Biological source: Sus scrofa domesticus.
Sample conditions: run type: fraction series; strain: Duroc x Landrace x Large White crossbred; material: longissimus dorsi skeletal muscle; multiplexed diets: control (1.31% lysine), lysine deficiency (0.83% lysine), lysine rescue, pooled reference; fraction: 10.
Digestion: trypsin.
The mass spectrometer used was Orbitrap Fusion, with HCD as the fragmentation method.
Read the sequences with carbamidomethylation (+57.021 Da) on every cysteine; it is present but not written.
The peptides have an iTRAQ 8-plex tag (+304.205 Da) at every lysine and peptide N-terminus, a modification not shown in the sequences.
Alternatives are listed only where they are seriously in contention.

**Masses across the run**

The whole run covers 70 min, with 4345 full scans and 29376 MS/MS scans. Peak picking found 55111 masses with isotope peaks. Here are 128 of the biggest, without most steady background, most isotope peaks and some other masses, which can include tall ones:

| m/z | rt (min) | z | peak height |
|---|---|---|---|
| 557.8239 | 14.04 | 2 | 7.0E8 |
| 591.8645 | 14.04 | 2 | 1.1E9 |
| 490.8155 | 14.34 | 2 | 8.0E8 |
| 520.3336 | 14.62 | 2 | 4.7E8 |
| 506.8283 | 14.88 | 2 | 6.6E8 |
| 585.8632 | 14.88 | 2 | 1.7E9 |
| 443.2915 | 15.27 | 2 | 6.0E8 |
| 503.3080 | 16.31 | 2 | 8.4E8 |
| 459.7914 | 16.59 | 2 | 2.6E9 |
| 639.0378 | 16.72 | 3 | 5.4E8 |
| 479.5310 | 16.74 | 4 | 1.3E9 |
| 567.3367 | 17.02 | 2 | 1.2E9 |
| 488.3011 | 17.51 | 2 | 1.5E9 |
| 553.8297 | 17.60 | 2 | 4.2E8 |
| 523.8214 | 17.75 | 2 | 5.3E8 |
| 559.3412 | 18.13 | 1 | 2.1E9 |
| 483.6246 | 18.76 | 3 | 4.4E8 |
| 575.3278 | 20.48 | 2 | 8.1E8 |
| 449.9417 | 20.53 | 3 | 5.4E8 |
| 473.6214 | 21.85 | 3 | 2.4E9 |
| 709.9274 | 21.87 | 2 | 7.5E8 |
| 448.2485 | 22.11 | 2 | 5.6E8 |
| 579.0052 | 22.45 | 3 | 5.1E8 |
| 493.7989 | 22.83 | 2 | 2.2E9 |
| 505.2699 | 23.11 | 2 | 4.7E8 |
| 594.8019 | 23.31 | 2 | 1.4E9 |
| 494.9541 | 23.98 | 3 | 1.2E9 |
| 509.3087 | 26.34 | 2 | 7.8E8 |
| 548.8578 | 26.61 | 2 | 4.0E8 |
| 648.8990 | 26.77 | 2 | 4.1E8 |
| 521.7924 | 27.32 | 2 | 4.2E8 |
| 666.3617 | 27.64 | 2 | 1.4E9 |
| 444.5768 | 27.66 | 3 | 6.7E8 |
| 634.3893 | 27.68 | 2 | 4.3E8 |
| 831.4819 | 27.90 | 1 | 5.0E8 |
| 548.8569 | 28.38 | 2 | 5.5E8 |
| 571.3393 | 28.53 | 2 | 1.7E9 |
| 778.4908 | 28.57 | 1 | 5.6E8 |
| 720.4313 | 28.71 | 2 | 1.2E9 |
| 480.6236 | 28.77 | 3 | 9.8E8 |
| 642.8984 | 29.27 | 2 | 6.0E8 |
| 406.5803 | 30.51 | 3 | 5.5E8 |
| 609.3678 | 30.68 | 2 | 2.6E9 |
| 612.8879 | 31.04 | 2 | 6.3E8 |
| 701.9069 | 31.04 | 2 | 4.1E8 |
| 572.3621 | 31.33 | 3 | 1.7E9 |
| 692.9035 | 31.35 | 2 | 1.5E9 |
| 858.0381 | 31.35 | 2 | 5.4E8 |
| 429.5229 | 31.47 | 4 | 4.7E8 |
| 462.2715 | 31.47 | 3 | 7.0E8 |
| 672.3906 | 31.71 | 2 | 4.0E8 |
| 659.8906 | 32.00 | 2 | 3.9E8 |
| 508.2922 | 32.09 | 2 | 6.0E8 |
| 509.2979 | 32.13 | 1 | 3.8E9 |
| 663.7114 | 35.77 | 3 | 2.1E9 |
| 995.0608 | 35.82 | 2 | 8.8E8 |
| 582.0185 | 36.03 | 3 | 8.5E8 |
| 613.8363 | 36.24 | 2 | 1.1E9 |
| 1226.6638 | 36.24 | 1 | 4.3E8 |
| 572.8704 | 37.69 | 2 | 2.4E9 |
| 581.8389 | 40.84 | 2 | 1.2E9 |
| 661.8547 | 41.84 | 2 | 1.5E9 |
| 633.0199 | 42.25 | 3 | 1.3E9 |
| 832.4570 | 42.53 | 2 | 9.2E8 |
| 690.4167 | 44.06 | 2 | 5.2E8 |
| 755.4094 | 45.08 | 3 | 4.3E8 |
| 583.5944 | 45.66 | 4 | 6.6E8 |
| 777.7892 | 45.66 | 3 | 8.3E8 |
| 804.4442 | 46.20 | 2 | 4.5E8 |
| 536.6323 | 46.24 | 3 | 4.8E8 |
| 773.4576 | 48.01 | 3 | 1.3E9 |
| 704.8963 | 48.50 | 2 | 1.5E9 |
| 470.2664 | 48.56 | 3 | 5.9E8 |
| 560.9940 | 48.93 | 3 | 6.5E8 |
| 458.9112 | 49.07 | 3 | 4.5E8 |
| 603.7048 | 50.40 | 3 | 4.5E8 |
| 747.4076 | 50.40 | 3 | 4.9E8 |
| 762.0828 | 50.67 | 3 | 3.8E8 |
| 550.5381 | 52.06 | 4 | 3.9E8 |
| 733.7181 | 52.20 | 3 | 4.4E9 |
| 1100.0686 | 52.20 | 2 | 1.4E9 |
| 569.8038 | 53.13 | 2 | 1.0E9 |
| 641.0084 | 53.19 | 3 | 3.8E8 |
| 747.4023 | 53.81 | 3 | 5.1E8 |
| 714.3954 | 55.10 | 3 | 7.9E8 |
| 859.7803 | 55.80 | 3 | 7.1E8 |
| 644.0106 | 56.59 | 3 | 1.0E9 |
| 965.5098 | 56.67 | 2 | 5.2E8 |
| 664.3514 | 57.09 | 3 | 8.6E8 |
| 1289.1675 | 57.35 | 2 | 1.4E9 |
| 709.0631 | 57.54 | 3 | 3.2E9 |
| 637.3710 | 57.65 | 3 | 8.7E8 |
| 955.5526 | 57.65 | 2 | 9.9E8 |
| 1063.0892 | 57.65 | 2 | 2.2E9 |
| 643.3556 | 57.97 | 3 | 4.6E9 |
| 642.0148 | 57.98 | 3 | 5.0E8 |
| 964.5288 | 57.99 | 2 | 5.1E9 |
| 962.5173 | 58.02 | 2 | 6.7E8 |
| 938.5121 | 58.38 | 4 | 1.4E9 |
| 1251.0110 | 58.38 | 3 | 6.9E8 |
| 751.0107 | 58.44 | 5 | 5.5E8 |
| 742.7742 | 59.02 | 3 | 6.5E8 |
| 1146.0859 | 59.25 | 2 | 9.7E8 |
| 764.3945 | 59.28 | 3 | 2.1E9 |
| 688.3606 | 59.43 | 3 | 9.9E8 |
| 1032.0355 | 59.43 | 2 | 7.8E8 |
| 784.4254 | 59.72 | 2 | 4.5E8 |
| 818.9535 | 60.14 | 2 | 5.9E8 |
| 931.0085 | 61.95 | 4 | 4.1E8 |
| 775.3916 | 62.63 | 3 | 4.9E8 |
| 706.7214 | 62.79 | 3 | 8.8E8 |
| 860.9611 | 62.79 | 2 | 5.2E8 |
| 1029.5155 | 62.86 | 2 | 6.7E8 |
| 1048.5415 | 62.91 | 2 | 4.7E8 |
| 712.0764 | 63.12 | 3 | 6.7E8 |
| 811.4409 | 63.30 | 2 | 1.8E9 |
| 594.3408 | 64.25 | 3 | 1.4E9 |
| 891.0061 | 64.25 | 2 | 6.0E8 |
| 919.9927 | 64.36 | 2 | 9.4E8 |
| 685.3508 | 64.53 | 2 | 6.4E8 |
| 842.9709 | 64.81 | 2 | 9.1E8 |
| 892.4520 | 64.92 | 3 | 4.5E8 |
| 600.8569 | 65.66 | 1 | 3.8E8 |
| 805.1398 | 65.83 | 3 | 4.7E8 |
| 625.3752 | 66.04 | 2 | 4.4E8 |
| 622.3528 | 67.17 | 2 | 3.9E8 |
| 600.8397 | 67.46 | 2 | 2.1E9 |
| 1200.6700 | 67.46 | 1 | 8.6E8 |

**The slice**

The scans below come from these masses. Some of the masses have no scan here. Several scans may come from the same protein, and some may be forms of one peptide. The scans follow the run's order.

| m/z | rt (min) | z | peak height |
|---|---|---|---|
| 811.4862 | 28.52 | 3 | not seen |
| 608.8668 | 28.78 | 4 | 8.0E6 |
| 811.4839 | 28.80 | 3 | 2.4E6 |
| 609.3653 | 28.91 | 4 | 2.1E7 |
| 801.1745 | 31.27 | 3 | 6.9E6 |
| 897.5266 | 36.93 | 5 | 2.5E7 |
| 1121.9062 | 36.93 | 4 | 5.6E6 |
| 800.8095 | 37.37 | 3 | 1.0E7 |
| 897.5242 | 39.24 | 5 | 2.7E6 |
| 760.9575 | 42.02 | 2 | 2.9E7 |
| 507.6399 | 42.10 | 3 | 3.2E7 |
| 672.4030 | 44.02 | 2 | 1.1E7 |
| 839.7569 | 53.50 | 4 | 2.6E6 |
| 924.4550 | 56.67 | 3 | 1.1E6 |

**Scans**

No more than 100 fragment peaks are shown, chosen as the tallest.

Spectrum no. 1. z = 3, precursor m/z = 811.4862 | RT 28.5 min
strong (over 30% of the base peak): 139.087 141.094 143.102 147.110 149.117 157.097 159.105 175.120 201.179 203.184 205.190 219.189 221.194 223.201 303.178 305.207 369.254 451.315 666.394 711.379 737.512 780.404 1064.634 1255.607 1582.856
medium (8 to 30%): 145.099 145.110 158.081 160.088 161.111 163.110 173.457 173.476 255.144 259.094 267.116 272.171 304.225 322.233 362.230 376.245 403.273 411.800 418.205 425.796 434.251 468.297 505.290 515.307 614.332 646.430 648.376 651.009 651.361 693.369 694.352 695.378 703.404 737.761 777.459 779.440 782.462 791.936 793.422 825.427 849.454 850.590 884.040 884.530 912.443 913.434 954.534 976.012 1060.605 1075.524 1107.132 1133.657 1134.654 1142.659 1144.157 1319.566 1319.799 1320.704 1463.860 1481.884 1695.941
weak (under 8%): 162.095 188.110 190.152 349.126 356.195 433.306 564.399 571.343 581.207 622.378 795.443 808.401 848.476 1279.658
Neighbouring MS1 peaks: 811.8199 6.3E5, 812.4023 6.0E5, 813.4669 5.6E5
Peak annotations: y1 = 175.120, y2-NH3 = 255.144, y2 = 272.171, b1^2 = 369.254, b2^2 = 425.796, y4 = 468.297, y6-H2O = 648.376, y6 = 666.394, b1 = 737.512, y11^2 = 791.936, y7 = 795.443, y12^2 = 848.476, b2 = 850.590, b7^2 = 884.040, y11 = 1582.856, y12 = 1695.941
Peptide: KIPEEKEPTPVPR (very strong, 99%)

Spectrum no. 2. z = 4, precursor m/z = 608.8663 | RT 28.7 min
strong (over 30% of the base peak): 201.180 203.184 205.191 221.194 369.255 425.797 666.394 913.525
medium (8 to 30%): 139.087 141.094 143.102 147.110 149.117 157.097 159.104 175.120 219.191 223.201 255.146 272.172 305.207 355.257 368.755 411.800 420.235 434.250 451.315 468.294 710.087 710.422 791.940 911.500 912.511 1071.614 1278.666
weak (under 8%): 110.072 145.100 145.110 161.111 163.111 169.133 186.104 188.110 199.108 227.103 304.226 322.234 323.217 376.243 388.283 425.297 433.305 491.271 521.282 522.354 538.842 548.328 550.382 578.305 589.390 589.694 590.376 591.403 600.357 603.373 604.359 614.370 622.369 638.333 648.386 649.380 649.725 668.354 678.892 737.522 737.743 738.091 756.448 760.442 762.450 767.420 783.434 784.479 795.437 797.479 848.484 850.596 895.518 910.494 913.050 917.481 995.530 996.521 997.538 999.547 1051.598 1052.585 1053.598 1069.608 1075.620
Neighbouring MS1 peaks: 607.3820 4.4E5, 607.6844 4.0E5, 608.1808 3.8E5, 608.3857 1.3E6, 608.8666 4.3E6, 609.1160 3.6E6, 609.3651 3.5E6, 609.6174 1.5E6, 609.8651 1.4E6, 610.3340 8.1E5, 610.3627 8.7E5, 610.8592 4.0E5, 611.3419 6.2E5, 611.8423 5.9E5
The same neutral mass as scan 1, in a different charge state and at about the same time. Shared peaks include scan 1's b2^2, y1, y2, y4, y6, y7, y11^2 and y12^2.
Peak annotations: y1 = 175.120, y2-NH3 = 255.146, y2 = 272.172, b1^2 = 369.255, b2^2 = 425.797, y4 = 468.294, b4^2 = 538.842, b7^3 = 589.694, b5^2 = 603.373, y8^2 = 614.370, y6-H2O = 648.386, y6 = 666.394, y9^2 = 678.892, b1 = 737.522, y11-NH3^2 = 783.434, y11^2 = 791.940, y7 = 795.437, y12^2 = 848.484, b2 = 850.596
Peptide: KIPEEKEPTPVPR (very strong, 99%)

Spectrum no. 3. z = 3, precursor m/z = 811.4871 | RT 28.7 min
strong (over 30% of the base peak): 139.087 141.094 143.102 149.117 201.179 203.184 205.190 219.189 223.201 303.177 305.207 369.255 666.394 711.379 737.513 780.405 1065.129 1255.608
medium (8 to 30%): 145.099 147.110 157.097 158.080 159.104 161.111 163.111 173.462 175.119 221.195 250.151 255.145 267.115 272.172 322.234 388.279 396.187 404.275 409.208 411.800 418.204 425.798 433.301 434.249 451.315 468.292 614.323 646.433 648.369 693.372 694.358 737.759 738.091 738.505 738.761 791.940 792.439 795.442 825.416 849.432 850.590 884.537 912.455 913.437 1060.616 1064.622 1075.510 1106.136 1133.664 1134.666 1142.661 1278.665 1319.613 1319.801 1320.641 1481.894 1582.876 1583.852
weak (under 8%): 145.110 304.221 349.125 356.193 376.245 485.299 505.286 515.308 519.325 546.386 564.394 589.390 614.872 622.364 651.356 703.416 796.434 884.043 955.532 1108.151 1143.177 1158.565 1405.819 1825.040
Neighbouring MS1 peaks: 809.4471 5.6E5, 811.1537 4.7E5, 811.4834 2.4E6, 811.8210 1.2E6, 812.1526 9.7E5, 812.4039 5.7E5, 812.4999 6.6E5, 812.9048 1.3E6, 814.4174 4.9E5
The same precursor as scan 1 and at about the same time. The peaks in common include scan 1's b7^2, y1, y2, y4, y6, y7, y11 and y11^2.
Peak annotations: y1 = 175.119, y2-NH3 = 255.145, y2 = 272.172, b1^2 = 369.255, b2^2 = 425.798, y4 = 468.292, y6 = 666.394, b1 = 737.513, y11^2 = 791.940, y11^2 isotope = 792.439, y7 = 795.442, b2 = 850.590, b7^2 = 884.043, b7^2 isotope = 884.537, y11 = 1582.876
Peptide: KIPEEKEPTPVPR (very strong, 99%)

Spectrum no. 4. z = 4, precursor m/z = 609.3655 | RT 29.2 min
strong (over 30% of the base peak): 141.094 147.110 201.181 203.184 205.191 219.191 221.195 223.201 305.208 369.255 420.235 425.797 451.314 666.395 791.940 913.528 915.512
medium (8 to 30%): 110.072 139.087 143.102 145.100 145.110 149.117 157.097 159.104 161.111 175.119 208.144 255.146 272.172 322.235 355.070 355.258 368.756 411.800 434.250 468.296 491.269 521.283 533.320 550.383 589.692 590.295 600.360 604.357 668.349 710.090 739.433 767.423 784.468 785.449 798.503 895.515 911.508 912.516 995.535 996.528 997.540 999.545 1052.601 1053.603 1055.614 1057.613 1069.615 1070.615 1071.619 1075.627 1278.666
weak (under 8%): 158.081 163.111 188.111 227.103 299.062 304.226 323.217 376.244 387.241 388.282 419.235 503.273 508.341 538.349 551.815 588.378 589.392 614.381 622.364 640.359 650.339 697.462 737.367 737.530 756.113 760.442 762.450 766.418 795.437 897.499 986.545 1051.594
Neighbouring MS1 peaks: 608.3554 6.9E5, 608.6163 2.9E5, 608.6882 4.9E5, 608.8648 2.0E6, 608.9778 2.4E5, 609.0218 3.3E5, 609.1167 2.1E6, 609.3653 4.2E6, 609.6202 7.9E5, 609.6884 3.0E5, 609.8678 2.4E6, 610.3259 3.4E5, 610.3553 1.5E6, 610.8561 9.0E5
Peak annotations: y1 = 175.119, y2-NH3 = 255.146, y2 = 272.172, b1^2 = 369.255, b2^2 = 425.797, y4 = 468.296, b7^3 = 589.692, prec-H2O^4 = 604.357, y8^2 = 614.381, y6 = 666.395, y11^2 = 791.940, y7 = 795.437
Peptide: KIPEEKEPTPVPR isolated at M+2 (very strong, 99%)

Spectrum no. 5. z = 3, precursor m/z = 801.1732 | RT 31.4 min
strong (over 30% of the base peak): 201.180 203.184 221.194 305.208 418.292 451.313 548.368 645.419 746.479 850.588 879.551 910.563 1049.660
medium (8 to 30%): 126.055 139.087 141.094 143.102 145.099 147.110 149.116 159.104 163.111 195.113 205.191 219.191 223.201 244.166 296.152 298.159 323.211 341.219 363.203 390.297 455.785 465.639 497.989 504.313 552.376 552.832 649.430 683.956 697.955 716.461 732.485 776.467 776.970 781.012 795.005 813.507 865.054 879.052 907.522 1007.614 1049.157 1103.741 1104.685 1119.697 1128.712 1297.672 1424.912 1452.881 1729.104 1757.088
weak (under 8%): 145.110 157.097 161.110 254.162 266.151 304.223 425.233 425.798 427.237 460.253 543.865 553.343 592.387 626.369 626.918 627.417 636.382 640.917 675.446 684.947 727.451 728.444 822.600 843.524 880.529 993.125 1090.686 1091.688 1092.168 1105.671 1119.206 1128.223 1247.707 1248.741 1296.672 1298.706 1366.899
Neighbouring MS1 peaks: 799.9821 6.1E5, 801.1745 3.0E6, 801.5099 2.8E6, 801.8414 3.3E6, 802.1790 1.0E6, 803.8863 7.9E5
Peak annotations: PPA internal = 266.151, intact tag = 305.208, y3^2 = 323.211, PPPA internal = 363.203, a1 = 390.297, b1 = 418.292, b2^2 = 425.798, y1 = 451.313, y6^2 = 455.785, PPPPA internal = 460.253, y7^2 = 504.313, b4-NH3^2 = 543.865, y2 = 548.368, b4^2 = 552.376, y8^2 = 552.832, b5-NH3^2 = 592.387, b6-NH3^2 = 640.917, y3 = 645.419, b6^2 = 649.430, b7^2 = 697.955, y4 = 716.461, b8^2 = 746.479, y12^2 = 776.467, y12^2 isotope = 776.970, b9^2 = 795.005, y5 = 813.507, a2 = 822.600, b10^2 = 843.524, b2 = 850.588, b11^2 = 879.052, b11^2 isotope = 879.551, y6 = 910.563, y7 = 1007.614, b4 = 1103.741, y8 = 1104.685, a11 = 1729.104, b11 = 1757.088
Peptide: LKPRPPPPPPAPPK (very strong, 99%)

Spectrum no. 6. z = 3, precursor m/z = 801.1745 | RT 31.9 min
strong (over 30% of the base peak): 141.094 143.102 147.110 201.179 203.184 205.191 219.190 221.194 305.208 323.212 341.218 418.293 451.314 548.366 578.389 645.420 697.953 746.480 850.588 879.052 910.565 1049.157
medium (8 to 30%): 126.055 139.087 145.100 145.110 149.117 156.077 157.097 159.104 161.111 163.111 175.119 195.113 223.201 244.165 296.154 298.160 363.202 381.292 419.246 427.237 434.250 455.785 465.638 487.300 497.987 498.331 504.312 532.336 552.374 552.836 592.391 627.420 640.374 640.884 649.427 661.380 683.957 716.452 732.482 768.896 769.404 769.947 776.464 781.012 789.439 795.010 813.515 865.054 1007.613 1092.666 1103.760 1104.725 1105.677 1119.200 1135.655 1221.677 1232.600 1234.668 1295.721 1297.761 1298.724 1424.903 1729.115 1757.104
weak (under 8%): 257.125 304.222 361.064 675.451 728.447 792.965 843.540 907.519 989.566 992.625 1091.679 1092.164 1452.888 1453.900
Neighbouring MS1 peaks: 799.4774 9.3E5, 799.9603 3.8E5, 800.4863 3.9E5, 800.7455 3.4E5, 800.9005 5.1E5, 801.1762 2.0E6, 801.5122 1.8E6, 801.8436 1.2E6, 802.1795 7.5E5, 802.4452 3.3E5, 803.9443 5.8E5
Same precursor as scan 5 and at about the same time. Recurring here: that scan's y4, y5, y6, y6^2, y7, y7^2, y8^2 and y12^2.
Peak annotations: y3^2 = 323.212, PPPA internal = 363.202, b1 = 418.293, y1 = 451.314, y6^2 = 455.785, y7^2 = 504.312, y2 = 548.366, b4^2 = 552.374, y8^2 = 552.836, b5-NH3^2 = 592.391, y3 = 645.420, b6^2 = 649.427, b7^2 = 697.953, y4 = 716.452, b8^2 = 746.480, y12^2 = 776.464, b9^2 = 795.010, y5 = 813.515, b10^2 = 843.540, b2 = 850.588, b11^2 = 879.052, y6 = 910.565, y13^2 = 992.625, y7 = 1007.613, b4 = 1103.760, b11 = 1757.104
Peptide: LKPRPPPPPPAPPK (very strong, 99%)

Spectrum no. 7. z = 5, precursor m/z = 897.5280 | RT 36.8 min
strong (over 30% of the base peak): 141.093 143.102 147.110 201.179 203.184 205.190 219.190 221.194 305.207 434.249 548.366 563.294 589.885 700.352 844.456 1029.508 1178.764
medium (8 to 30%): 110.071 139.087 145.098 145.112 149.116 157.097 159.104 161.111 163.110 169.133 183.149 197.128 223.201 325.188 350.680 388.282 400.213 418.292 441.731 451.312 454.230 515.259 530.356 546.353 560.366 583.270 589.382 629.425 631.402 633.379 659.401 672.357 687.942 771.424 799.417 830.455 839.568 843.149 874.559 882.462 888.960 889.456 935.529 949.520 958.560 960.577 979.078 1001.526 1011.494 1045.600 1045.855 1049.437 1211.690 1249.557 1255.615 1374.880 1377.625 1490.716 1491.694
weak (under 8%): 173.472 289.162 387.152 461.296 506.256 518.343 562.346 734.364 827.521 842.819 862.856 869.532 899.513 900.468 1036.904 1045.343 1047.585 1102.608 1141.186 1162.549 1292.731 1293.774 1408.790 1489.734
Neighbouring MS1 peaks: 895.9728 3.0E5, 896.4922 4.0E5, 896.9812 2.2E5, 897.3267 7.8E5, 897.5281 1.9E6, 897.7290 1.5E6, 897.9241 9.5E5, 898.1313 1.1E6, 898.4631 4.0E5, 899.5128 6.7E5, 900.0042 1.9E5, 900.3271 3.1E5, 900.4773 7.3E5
Peak annotations: imm H = 110.071, PVQ internal = 325.188, b3^2 = 350.680, b4^2 = 400.213, b1 = 434.249, b5-H2O^2 = 441.731, y1 = 451.312, PVQE internal = 454.230, b6-H2O^2 = 506.256, b6^2 = 515.259, y2-H2O = 530.356, y2 = 548.366, b2 = 563.294, PVQEE internal = 583.270, y5^2 = 589.885, PVK internal = 629.425, PTK internal = 631.402, PEK internal = 659.401, a3 = 672.357, y7^2 = 687.942, b3 = 700.352, a4 = 771.424, b4 = 799.417, PVPTK internal = 827.521, b14^3 = 842.819, b14^3 isotope = 843.149, b9^2 = 844.456, PEKPI internal = 869.532, b5-H2O = 882.462, b5 = 900.468, b11^2 = 949.520, y12^2 = 979.078, b6-H2O = 1011.494, b6 = 1029.508, b19^3 = 1036.904, b13^2 = 1047.585, y5 = 1178.764, b8 = 1255.615, y7 = 1374.880
Peptide: EEHVTEPEKPIPVKPVQEEPVPTKPK isolated at M+1 (very strong, 98%)

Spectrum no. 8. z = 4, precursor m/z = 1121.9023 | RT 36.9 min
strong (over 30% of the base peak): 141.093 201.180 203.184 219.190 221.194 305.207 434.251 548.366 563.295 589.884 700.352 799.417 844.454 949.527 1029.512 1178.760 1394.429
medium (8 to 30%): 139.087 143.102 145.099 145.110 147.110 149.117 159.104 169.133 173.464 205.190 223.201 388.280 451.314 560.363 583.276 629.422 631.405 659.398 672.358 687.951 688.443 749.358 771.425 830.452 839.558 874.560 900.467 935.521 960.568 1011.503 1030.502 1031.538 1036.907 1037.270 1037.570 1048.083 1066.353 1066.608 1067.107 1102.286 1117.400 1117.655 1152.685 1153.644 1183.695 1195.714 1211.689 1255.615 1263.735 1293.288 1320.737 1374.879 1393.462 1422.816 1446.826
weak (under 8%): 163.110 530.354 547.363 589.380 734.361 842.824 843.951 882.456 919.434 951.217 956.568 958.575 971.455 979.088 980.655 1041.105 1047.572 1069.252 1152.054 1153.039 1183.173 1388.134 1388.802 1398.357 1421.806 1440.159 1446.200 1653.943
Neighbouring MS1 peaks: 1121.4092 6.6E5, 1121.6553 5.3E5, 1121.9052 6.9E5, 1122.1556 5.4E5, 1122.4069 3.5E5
Peak annotations: b1 = 434.251, y1 = 451.314, y2-H2O = 530.354, y2 = 548.366, b2 = 563.295, y5^2 = 589.884, PVK internal = 629.422, PTK internal = 631.405, PEK internal = 659.398, a3 = 672.358, y7^2 = 687.951, b3 = 700.352, a4 = 771.425, b4 = 799.417, PIPVK internal = 839.558, b14^3 = 842.824, b9^2 = 844.454, b5-H2O = 882.456, b5 = 900.467, b11^2 = 949.527, y12^2 = 979.088, y3 = 980.655, b6-H2O = 1011.503, b6 = 1029.512, b19^3 = 1036.907, b13^2 = 1047.572, b13^2 isotope = 1048.083, b20^3 = 1069.252, b21^3 = 1102.286, y20^3 = 1152.054, y5 = 1178.760, b8 = 1255.615, b14^2 = 1263.735, y15^2 = 1293.288, y7 = 1374.879, y17^2 = 1398.357
Peptide: EEHVTEPEKPIPVKPVQEEPVPTKPK isolated at M+2 (very strong, 98%)

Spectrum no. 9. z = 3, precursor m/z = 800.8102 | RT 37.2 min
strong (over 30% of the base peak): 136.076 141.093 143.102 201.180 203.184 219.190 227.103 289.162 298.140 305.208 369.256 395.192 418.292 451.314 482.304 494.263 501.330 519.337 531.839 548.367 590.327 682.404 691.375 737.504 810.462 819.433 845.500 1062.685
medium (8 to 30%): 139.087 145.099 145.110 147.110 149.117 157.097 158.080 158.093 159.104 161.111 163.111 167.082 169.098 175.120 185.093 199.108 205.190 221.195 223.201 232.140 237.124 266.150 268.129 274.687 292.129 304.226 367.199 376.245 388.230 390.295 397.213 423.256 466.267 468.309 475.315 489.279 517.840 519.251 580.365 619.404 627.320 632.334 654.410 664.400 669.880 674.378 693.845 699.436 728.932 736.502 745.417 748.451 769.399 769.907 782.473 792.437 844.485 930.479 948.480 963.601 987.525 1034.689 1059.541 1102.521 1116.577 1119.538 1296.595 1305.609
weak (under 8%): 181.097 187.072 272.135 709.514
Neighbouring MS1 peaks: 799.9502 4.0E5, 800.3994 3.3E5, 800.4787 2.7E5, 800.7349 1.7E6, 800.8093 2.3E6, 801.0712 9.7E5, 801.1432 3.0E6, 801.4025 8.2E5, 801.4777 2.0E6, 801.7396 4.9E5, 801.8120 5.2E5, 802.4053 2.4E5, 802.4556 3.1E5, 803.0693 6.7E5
Peak annotations: y2^2 = 274.687, PEA internal = 298.140, b1^2 = 369.256, PEAP internal = 395.192, y5^2 = 423.256, y1 = 451.314, b3^2 = 482.304, b4^2 = 531.839, y2 = 548.367, b5^2 = 580.365, y3 = 619.404, a1 = 709.514, b1 = 737.504, y4 = 748.451, y5 = 845.500, b3 = 963.601
Peptide: KPEVPPVTVPEAPK (strong, 90%)

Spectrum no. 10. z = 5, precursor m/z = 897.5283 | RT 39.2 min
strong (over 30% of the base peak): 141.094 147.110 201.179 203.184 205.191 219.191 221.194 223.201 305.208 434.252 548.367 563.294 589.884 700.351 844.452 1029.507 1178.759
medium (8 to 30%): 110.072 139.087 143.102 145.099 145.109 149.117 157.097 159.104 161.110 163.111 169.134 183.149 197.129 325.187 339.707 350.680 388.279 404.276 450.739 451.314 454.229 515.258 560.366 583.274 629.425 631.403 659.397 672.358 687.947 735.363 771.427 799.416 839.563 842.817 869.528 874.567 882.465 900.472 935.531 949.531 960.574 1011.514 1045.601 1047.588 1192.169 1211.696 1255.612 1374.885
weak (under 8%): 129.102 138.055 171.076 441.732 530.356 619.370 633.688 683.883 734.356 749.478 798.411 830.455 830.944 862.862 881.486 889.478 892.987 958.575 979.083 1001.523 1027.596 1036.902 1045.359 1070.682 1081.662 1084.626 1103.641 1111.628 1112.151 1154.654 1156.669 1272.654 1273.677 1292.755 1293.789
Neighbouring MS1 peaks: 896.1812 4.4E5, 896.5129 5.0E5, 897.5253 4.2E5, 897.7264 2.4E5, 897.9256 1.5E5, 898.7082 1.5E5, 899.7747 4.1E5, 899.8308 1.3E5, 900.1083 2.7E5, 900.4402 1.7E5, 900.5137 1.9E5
Peak annotations: imm H = 110.072, PVQ internal = 325.187, b3^2 = 350.680, b1 = 434.252, b5-H2O^2 = 441.732, b5^2 = 450.739, y1 = 451.314, PVQE internal = 454.229, b6^2 = 515.258, y2-H2O = 530.356, y2 = 548.367, b2 = 563.294, y5^2 = 589.884, PVK internal = 629.425, PTK internal = 631.403, PEK internal = 659.397, a3 = 672.358, y7^2 = 687.947, b3 = 700.351, a4 = 771.427, b4 = 799.416, PIPVK internal = 839.563, b14^3 = 842.817, b9^2 = 844.452, PEKPI internal = 869.528, b5-H2O = 882.465, b10^2 = 892.987, b5 = 900.472, b11^2 = 949.531, y12^2 = 979.083, b6-H2O = 1011.514, b6 = 1029.507, b19^3 = 1036.902, b13^2 = 1047.588, y5 = 1178.759, b8 = 1255.612, y7 = 1374.885
Peptide: EEHVTEPEKPIPVKPVQEEPVPTKPK isolated at M+1 (very strong, 98%)

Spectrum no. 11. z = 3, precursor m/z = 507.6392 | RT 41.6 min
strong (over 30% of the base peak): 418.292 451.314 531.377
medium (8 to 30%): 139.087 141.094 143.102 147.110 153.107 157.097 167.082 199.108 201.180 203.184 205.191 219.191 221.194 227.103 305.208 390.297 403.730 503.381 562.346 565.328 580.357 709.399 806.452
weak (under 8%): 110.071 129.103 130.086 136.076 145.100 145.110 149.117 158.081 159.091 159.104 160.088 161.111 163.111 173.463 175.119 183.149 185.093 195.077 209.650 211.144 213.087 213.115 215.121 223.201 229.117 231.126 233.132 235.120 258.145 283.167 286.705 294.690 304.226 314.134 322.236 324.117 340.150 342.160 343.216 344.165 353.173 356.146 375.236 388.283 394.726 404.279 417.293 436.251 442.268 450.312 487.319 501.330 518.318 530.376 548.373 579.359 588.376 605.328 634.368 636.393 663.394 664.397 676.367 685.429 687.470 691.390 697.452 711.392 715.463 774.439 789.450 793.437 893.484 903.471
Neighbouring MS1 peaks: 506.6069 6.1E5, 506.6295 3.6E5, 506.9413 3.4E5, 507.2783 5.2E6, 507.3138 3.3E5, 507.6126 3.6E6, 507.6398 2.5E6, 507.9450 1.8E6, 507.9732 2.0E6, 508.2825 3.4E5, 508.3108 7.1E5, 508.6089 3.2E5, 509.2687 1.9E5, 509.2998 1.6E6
Peak annotations: PS-CO internal = 157.097, PS-H2O internal = 167.082, LP-CO internal = 183.149, PS internal = 185.093, PE-CO internal = 199.108, LP internal = 211.144, PE internal = 227.103, SPE internal = 314.134, PEE internal = 356.146, a1 = 390.297, y4-H2O^2 = 394.726, y4^2 = 403.730, b1 = 418.292, y1 = 451.314, a2 = 503.381, b2 = 531.377, y2-H2O = 562.346, y2 = 580.357, a4 = 687.470, y3-H2O = 691.390, b4-H2O = 697.452, y3 = 709.399, b4 = 715.463, y4 = 806.452, y5 = 893.484
Peptide: LLPSPEEK (very strong, 99%)

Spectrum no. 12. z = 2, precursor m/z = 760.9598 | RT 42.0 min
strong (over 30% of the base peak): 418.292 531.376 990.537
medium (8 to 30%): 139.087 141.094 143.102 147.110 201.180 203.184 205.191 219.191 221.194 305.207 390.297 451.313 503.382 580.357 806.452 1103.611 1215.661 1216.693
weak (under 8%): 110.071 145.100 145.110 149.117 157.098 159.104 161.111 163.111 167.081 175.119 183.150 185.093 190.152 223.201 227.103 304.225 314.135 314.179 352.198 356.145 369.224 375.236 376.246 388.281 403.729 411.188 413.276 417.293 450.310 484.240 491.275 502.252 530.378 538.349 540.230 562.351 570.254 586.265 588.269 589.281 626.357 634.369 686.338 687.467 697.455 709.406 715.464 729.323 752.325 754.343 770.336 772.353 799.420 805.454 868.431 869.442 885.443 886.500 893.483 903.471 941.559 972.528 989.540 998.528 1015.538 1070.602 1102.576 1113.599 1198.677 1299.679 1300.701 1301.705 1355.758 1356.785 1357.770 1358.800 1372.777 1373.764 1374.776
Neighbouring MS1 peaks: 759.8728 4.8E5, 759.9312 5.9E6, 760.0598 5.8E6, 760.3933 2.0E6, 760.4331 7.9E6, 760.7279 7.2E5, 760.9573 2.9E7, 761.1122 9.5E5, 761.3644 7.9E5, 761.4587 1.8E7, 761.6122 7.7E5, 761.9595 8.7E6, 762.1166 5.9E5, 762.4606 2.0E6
The same neutral mass as scan 11, in a different charge state and at about the same time. Recurring here: that scan's b2, b4, y1, y2, y3, y4, y4^2 and y5.
Peak annotations: PE internal = 227.103, SPE internal = 314.135, PEE internal = 356.145, a1 = 390.297, y4^2 = 403.729, PSPE internal = 411.188, b1 = 418.292, y1 = 451.313, a2 = 503.382, b2 = 531.376, PSPEE internal = 540.230, y2-H2O = 562.351, y2 = 580.357, a4 = 687.467, b4-H2O = 697.455, y3 = 709.406, b4 = 715.464, y4 = 806.452, y5 = 893.483, b6 = 941.559, y6-H2O = 972.528, y6 = 990.537, b7 = 1070.602, y7 = 1103.611
Peptide: LLPSPEEK (very strong, 99%)

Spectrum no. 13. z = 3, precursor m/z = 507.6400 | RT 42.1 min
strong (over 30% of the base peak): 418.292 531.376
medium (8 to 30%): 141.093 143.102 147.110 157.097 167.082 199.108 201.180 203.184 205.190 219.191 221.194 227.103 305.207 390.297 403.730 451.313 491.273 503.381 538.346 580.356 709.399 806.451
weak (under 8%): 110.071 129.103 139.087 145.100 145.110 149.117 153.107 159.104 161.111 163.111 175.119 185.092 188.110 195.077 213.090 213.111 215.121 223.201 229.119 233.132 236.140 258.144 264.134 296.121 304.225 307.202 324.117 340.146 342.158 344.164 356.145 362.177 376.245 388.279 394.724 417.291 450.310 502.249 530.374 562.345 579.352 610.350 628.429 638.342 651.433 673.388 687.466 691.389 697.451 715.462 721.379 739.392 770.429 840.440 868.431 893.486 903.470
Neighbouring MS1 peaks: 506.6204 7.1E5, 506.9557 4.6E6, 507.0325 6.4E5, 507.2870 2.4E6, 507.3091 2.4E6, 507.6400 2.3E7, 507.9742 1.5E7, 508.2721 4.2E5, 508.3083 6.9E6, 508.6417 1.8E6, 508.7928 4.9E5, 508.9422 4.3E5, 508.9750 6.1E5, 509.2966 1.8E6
The same precursor as scan 11 and at about the same time. Shared peaks include that scan's b2, b4, y1, y2, y3, y4, y4^2 and y5.
Peak annotations: PS-CO internal = 157.097, PS-H2O internal = 167.082, PS internal = 185.092, PE-CO internal = 199.108, PE internal = 227.103, PEE internal = 356.145, a1 = 390.297, y4-H2O^2 = 394.724, y4^2 = 403.730, b1 = 418.292, y1 = 451.313, a2 = 503.381, b2 = 531.376, y2-H2O = 562.345, y2 = 580.356, b3 = 628.429, a4 = 687.466, y3-H2O = 691.389, b4-H2O = 697.451, y3 = 709.399, b4 = 715.462, y4 = 806.451, y5 = 893.486
Peptide: LLPSPEEK (very strong, 99%)

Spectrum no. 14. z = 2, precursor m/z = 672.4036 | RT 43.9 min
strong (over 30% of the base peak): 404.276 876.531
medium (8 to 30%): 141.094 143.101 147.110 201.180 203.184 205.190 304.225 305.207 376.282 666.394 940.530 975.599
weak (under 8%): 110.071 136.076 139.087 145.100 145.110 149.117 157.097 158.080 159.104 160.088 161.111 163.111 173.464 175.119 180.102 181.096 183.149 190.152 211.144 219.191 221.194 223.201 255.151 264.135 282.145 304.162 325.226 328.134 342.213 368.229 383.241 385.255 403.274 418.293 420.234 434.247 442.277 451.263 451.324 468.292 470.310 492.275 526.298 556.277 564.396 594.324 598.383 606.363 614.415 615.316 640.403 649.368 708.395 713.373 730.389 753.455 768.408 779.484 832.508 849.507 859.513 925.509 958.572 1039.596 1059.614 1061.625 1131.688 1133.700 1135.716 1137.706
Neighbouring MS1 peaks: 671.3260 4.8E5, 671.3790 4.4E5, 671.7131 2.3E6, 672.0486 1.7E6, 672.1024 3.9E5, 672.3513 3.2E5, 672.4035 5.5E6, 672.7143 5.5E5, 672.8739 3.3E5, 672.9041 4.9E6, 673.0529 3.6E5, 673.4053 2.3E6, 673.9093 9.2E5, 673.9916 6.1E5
Peak annotations: y1 = 175.119, y3-NH3 = 368.229, a1 = 376.282, y3 = 385.255, b1 = 404.276, y4-CH4SO = 468.292, PIPTM[Oxidation] internal = 556.277, b3 = 614.415, y5-H2O = 615.316, prec-CH4SO^2 = 640.403, y6-CH4SO = 666.394, y6-NH3 = 713.373, y6 = 730.389, y8-CH4SO = 876.531, y8 = 940.530
Peptide: VPIPTM[Oxidation]PIR (strong, 90%)

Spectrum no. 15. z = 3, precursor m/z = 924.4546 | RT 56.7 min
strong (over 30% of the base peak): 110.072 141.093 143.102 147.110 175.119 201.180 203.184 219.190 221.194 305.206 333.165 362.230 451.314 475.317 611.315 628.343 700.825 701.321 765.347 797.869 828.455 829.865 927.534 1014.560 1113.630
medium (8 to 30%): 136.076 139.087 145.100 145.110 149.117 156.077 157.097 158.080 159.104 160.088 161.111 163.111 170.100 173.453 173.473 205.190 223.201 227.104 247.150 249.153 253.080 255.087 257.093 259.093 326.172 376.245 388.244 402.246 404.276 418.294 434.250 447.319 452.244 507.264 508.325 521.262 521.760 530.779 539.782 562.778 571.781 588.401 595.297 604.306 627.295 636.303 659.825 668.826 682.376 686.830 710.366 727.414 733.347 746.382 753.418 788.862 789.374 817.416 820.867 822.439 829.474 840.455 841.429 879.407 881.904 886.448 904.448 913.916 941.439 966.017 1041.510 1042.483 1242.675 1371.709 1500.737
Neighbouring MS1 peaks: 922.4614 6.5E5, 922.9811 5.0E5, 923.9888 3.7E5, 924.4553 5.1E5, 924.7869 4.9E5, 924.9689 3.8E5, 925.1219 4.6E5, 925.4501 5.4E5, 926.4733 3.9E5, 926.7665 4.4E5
Peak annotations: imm H = 110.072, y1 = 175.119, VPE internal = 326.172, y3 = 402.246, b1 = 452.244, b6^2 = 521.262, b6^2 isotope = 521.760, b7-H2O^2 = 562.778, b7^2 = 571.781, y5-NH3 = 611.315, b8-H2O^2 = 627.295, y5 = 628.343, b8^2 = 636.303, b9^2 = 700.825, b9^2 isotope = 701.321, y6 = 727.414, b3 = 746.382, b4-CH4SO = 753.418, b10^2 = 765.347, b4 = 817.416, b11-H2O^2 = 820.867, y7 = 828.455, b11^2 = 829.865, b5-CH4SO = 840.455, b12^2 = 879.407, b5-H2O = 886.448, b5 = 904.448, b13-H2O^2 = 913.916, y8 = 927.534, y9 = 1014.560, b6 = 1041.510, y10 = 1113.630, y11 = 1242.675, y12 = 1371.709, y13 = 1500.737
Peptide: M[Oxidation]FFASHTEEEEVSVTVPEVQR (very strong, 99%)

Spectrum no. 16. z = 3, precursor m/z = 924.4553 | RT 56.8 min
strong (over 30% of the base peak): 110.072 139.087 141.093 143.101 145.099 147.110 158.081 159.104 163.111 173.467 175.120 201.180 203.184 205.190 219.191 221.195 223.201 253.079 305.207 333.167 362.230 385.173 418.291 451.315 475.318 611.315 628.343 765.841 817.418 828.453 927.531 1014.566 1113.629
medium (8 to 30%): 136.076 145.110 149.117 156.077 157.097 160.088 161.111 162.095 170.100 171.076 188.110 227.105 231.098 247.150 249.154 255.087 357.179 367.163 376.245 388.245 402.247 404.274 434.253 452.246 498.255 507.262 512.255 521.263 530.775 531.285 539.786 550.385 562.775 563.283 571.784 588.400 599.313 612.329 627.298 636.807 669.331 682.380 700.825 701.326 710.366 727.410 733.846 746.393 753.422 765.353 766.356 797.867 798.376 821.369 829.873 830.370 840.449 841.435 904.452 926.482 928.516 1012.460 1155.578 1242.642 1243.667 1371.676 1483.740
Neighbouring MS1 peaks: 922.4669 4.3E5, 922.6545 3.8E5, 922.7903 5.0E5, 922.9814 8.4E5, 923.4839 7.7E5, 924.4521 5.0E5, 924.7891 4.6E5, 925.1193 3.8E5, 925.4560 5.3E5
Same precursor as scan 15 and at about the same time. The peaks in common include scan 15's y1, y3, y5, y6, y7, y8, y9 and y10.
Peak annotations: imm H = 110.072, y1 = 175.120, EVQ internal = 357.179, y3 = 402.247, b1 = 452.246, b6-H2O^2 = 512.255, b6^2 = 521.263, y4 = 531.285, b7-H2O^2 = 562.775, b7^2 = 571.784, b2 = 599.313, y5-NH3 = 611.315, b8-H2O^2 = 627.298, y5 = 628.343, b9^2 = 700.825, b9^2 isotope = 701.326, y6 = 727.410, b3 = 746.393, b4-CH4SO = 753.422, b10^2 = 765.353, b4 = 817.418, y7 = 828.453, b11^2 = 829.873, b11^2 isotope = 830.370, b5 = 904.452, y8 = 927.531, y9 = 1014.566, y10 = 1113.629, y13-NH3 = 1483.740
Peptide: M[Oxidation]FFASHTEEEEVSVTVPEVQR (very strong, 99%)

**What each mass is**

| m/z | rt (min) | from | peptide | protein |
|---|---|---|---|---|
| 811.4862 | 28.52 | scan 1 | KIPEEKEPTPVPR | Titin (A0A480SN35) |
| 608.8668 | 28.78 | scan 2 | KIPEEKEPTPVPR | Titin (A0A480SN35) |
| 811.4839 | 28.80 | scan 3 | KIPEEKEPTPVPR | Titin (A0A480SN35) |
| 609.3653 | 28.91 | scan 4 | KIPEEKEPTPVPR isolated at M+2 | Titin (A0A480SN35) |
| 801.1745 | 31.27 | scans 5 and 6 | LKPRPPPPPPAPPK | Titin (A0A480SN35) |
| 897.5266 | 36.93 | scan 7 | EEHVTEPEKPIPVKPVQEEPVPTKPK isolated at M+1 | Titin (A0A480SN35) |
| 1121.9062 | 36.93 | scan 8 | EEHVTEPEKPIPVKPVQEEPVPTKPK isolated at M+2 | Titin (A0A480SN35) |
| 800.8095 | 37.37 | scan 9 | KPEVPPVTVPEAPK | Titin (A0A480SN35) |
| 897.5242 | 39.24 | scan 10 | EEHVTEPEKPIPVKPVQEEPVPTKPK isolated at M+1 | Titin (A0A480SN35) |
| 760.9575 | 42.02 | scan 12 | LLPSPEEK | Titin (A0A480SN35) |
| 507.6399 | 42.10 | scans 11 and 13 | LLPSPEEK | Titin (A0A480SN35) |
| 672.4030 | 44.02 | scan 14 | VPIPTM[Oxidation]PIR | Titin (A0A480SN35) |
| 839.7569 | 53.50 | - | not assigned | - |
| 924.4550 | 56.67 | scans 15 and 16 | M[Oxidation]FFASHTEEEEVSVTVPEVQR | Titin (A0A480SN35) |

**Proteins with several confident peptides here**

- Scans 1, 2, 3, 4, 5, 6, 7, 8, 9, 10, 11, 12, 13, 14, 15 and 16: 7 peptides of Titin (A0A480SN35). These scans cover residues 4409-4417, 4435-4442, 4715-4735, 5122-5147, 5242-5254, 5430-5443 and 5702-5715 of its 28113 residues.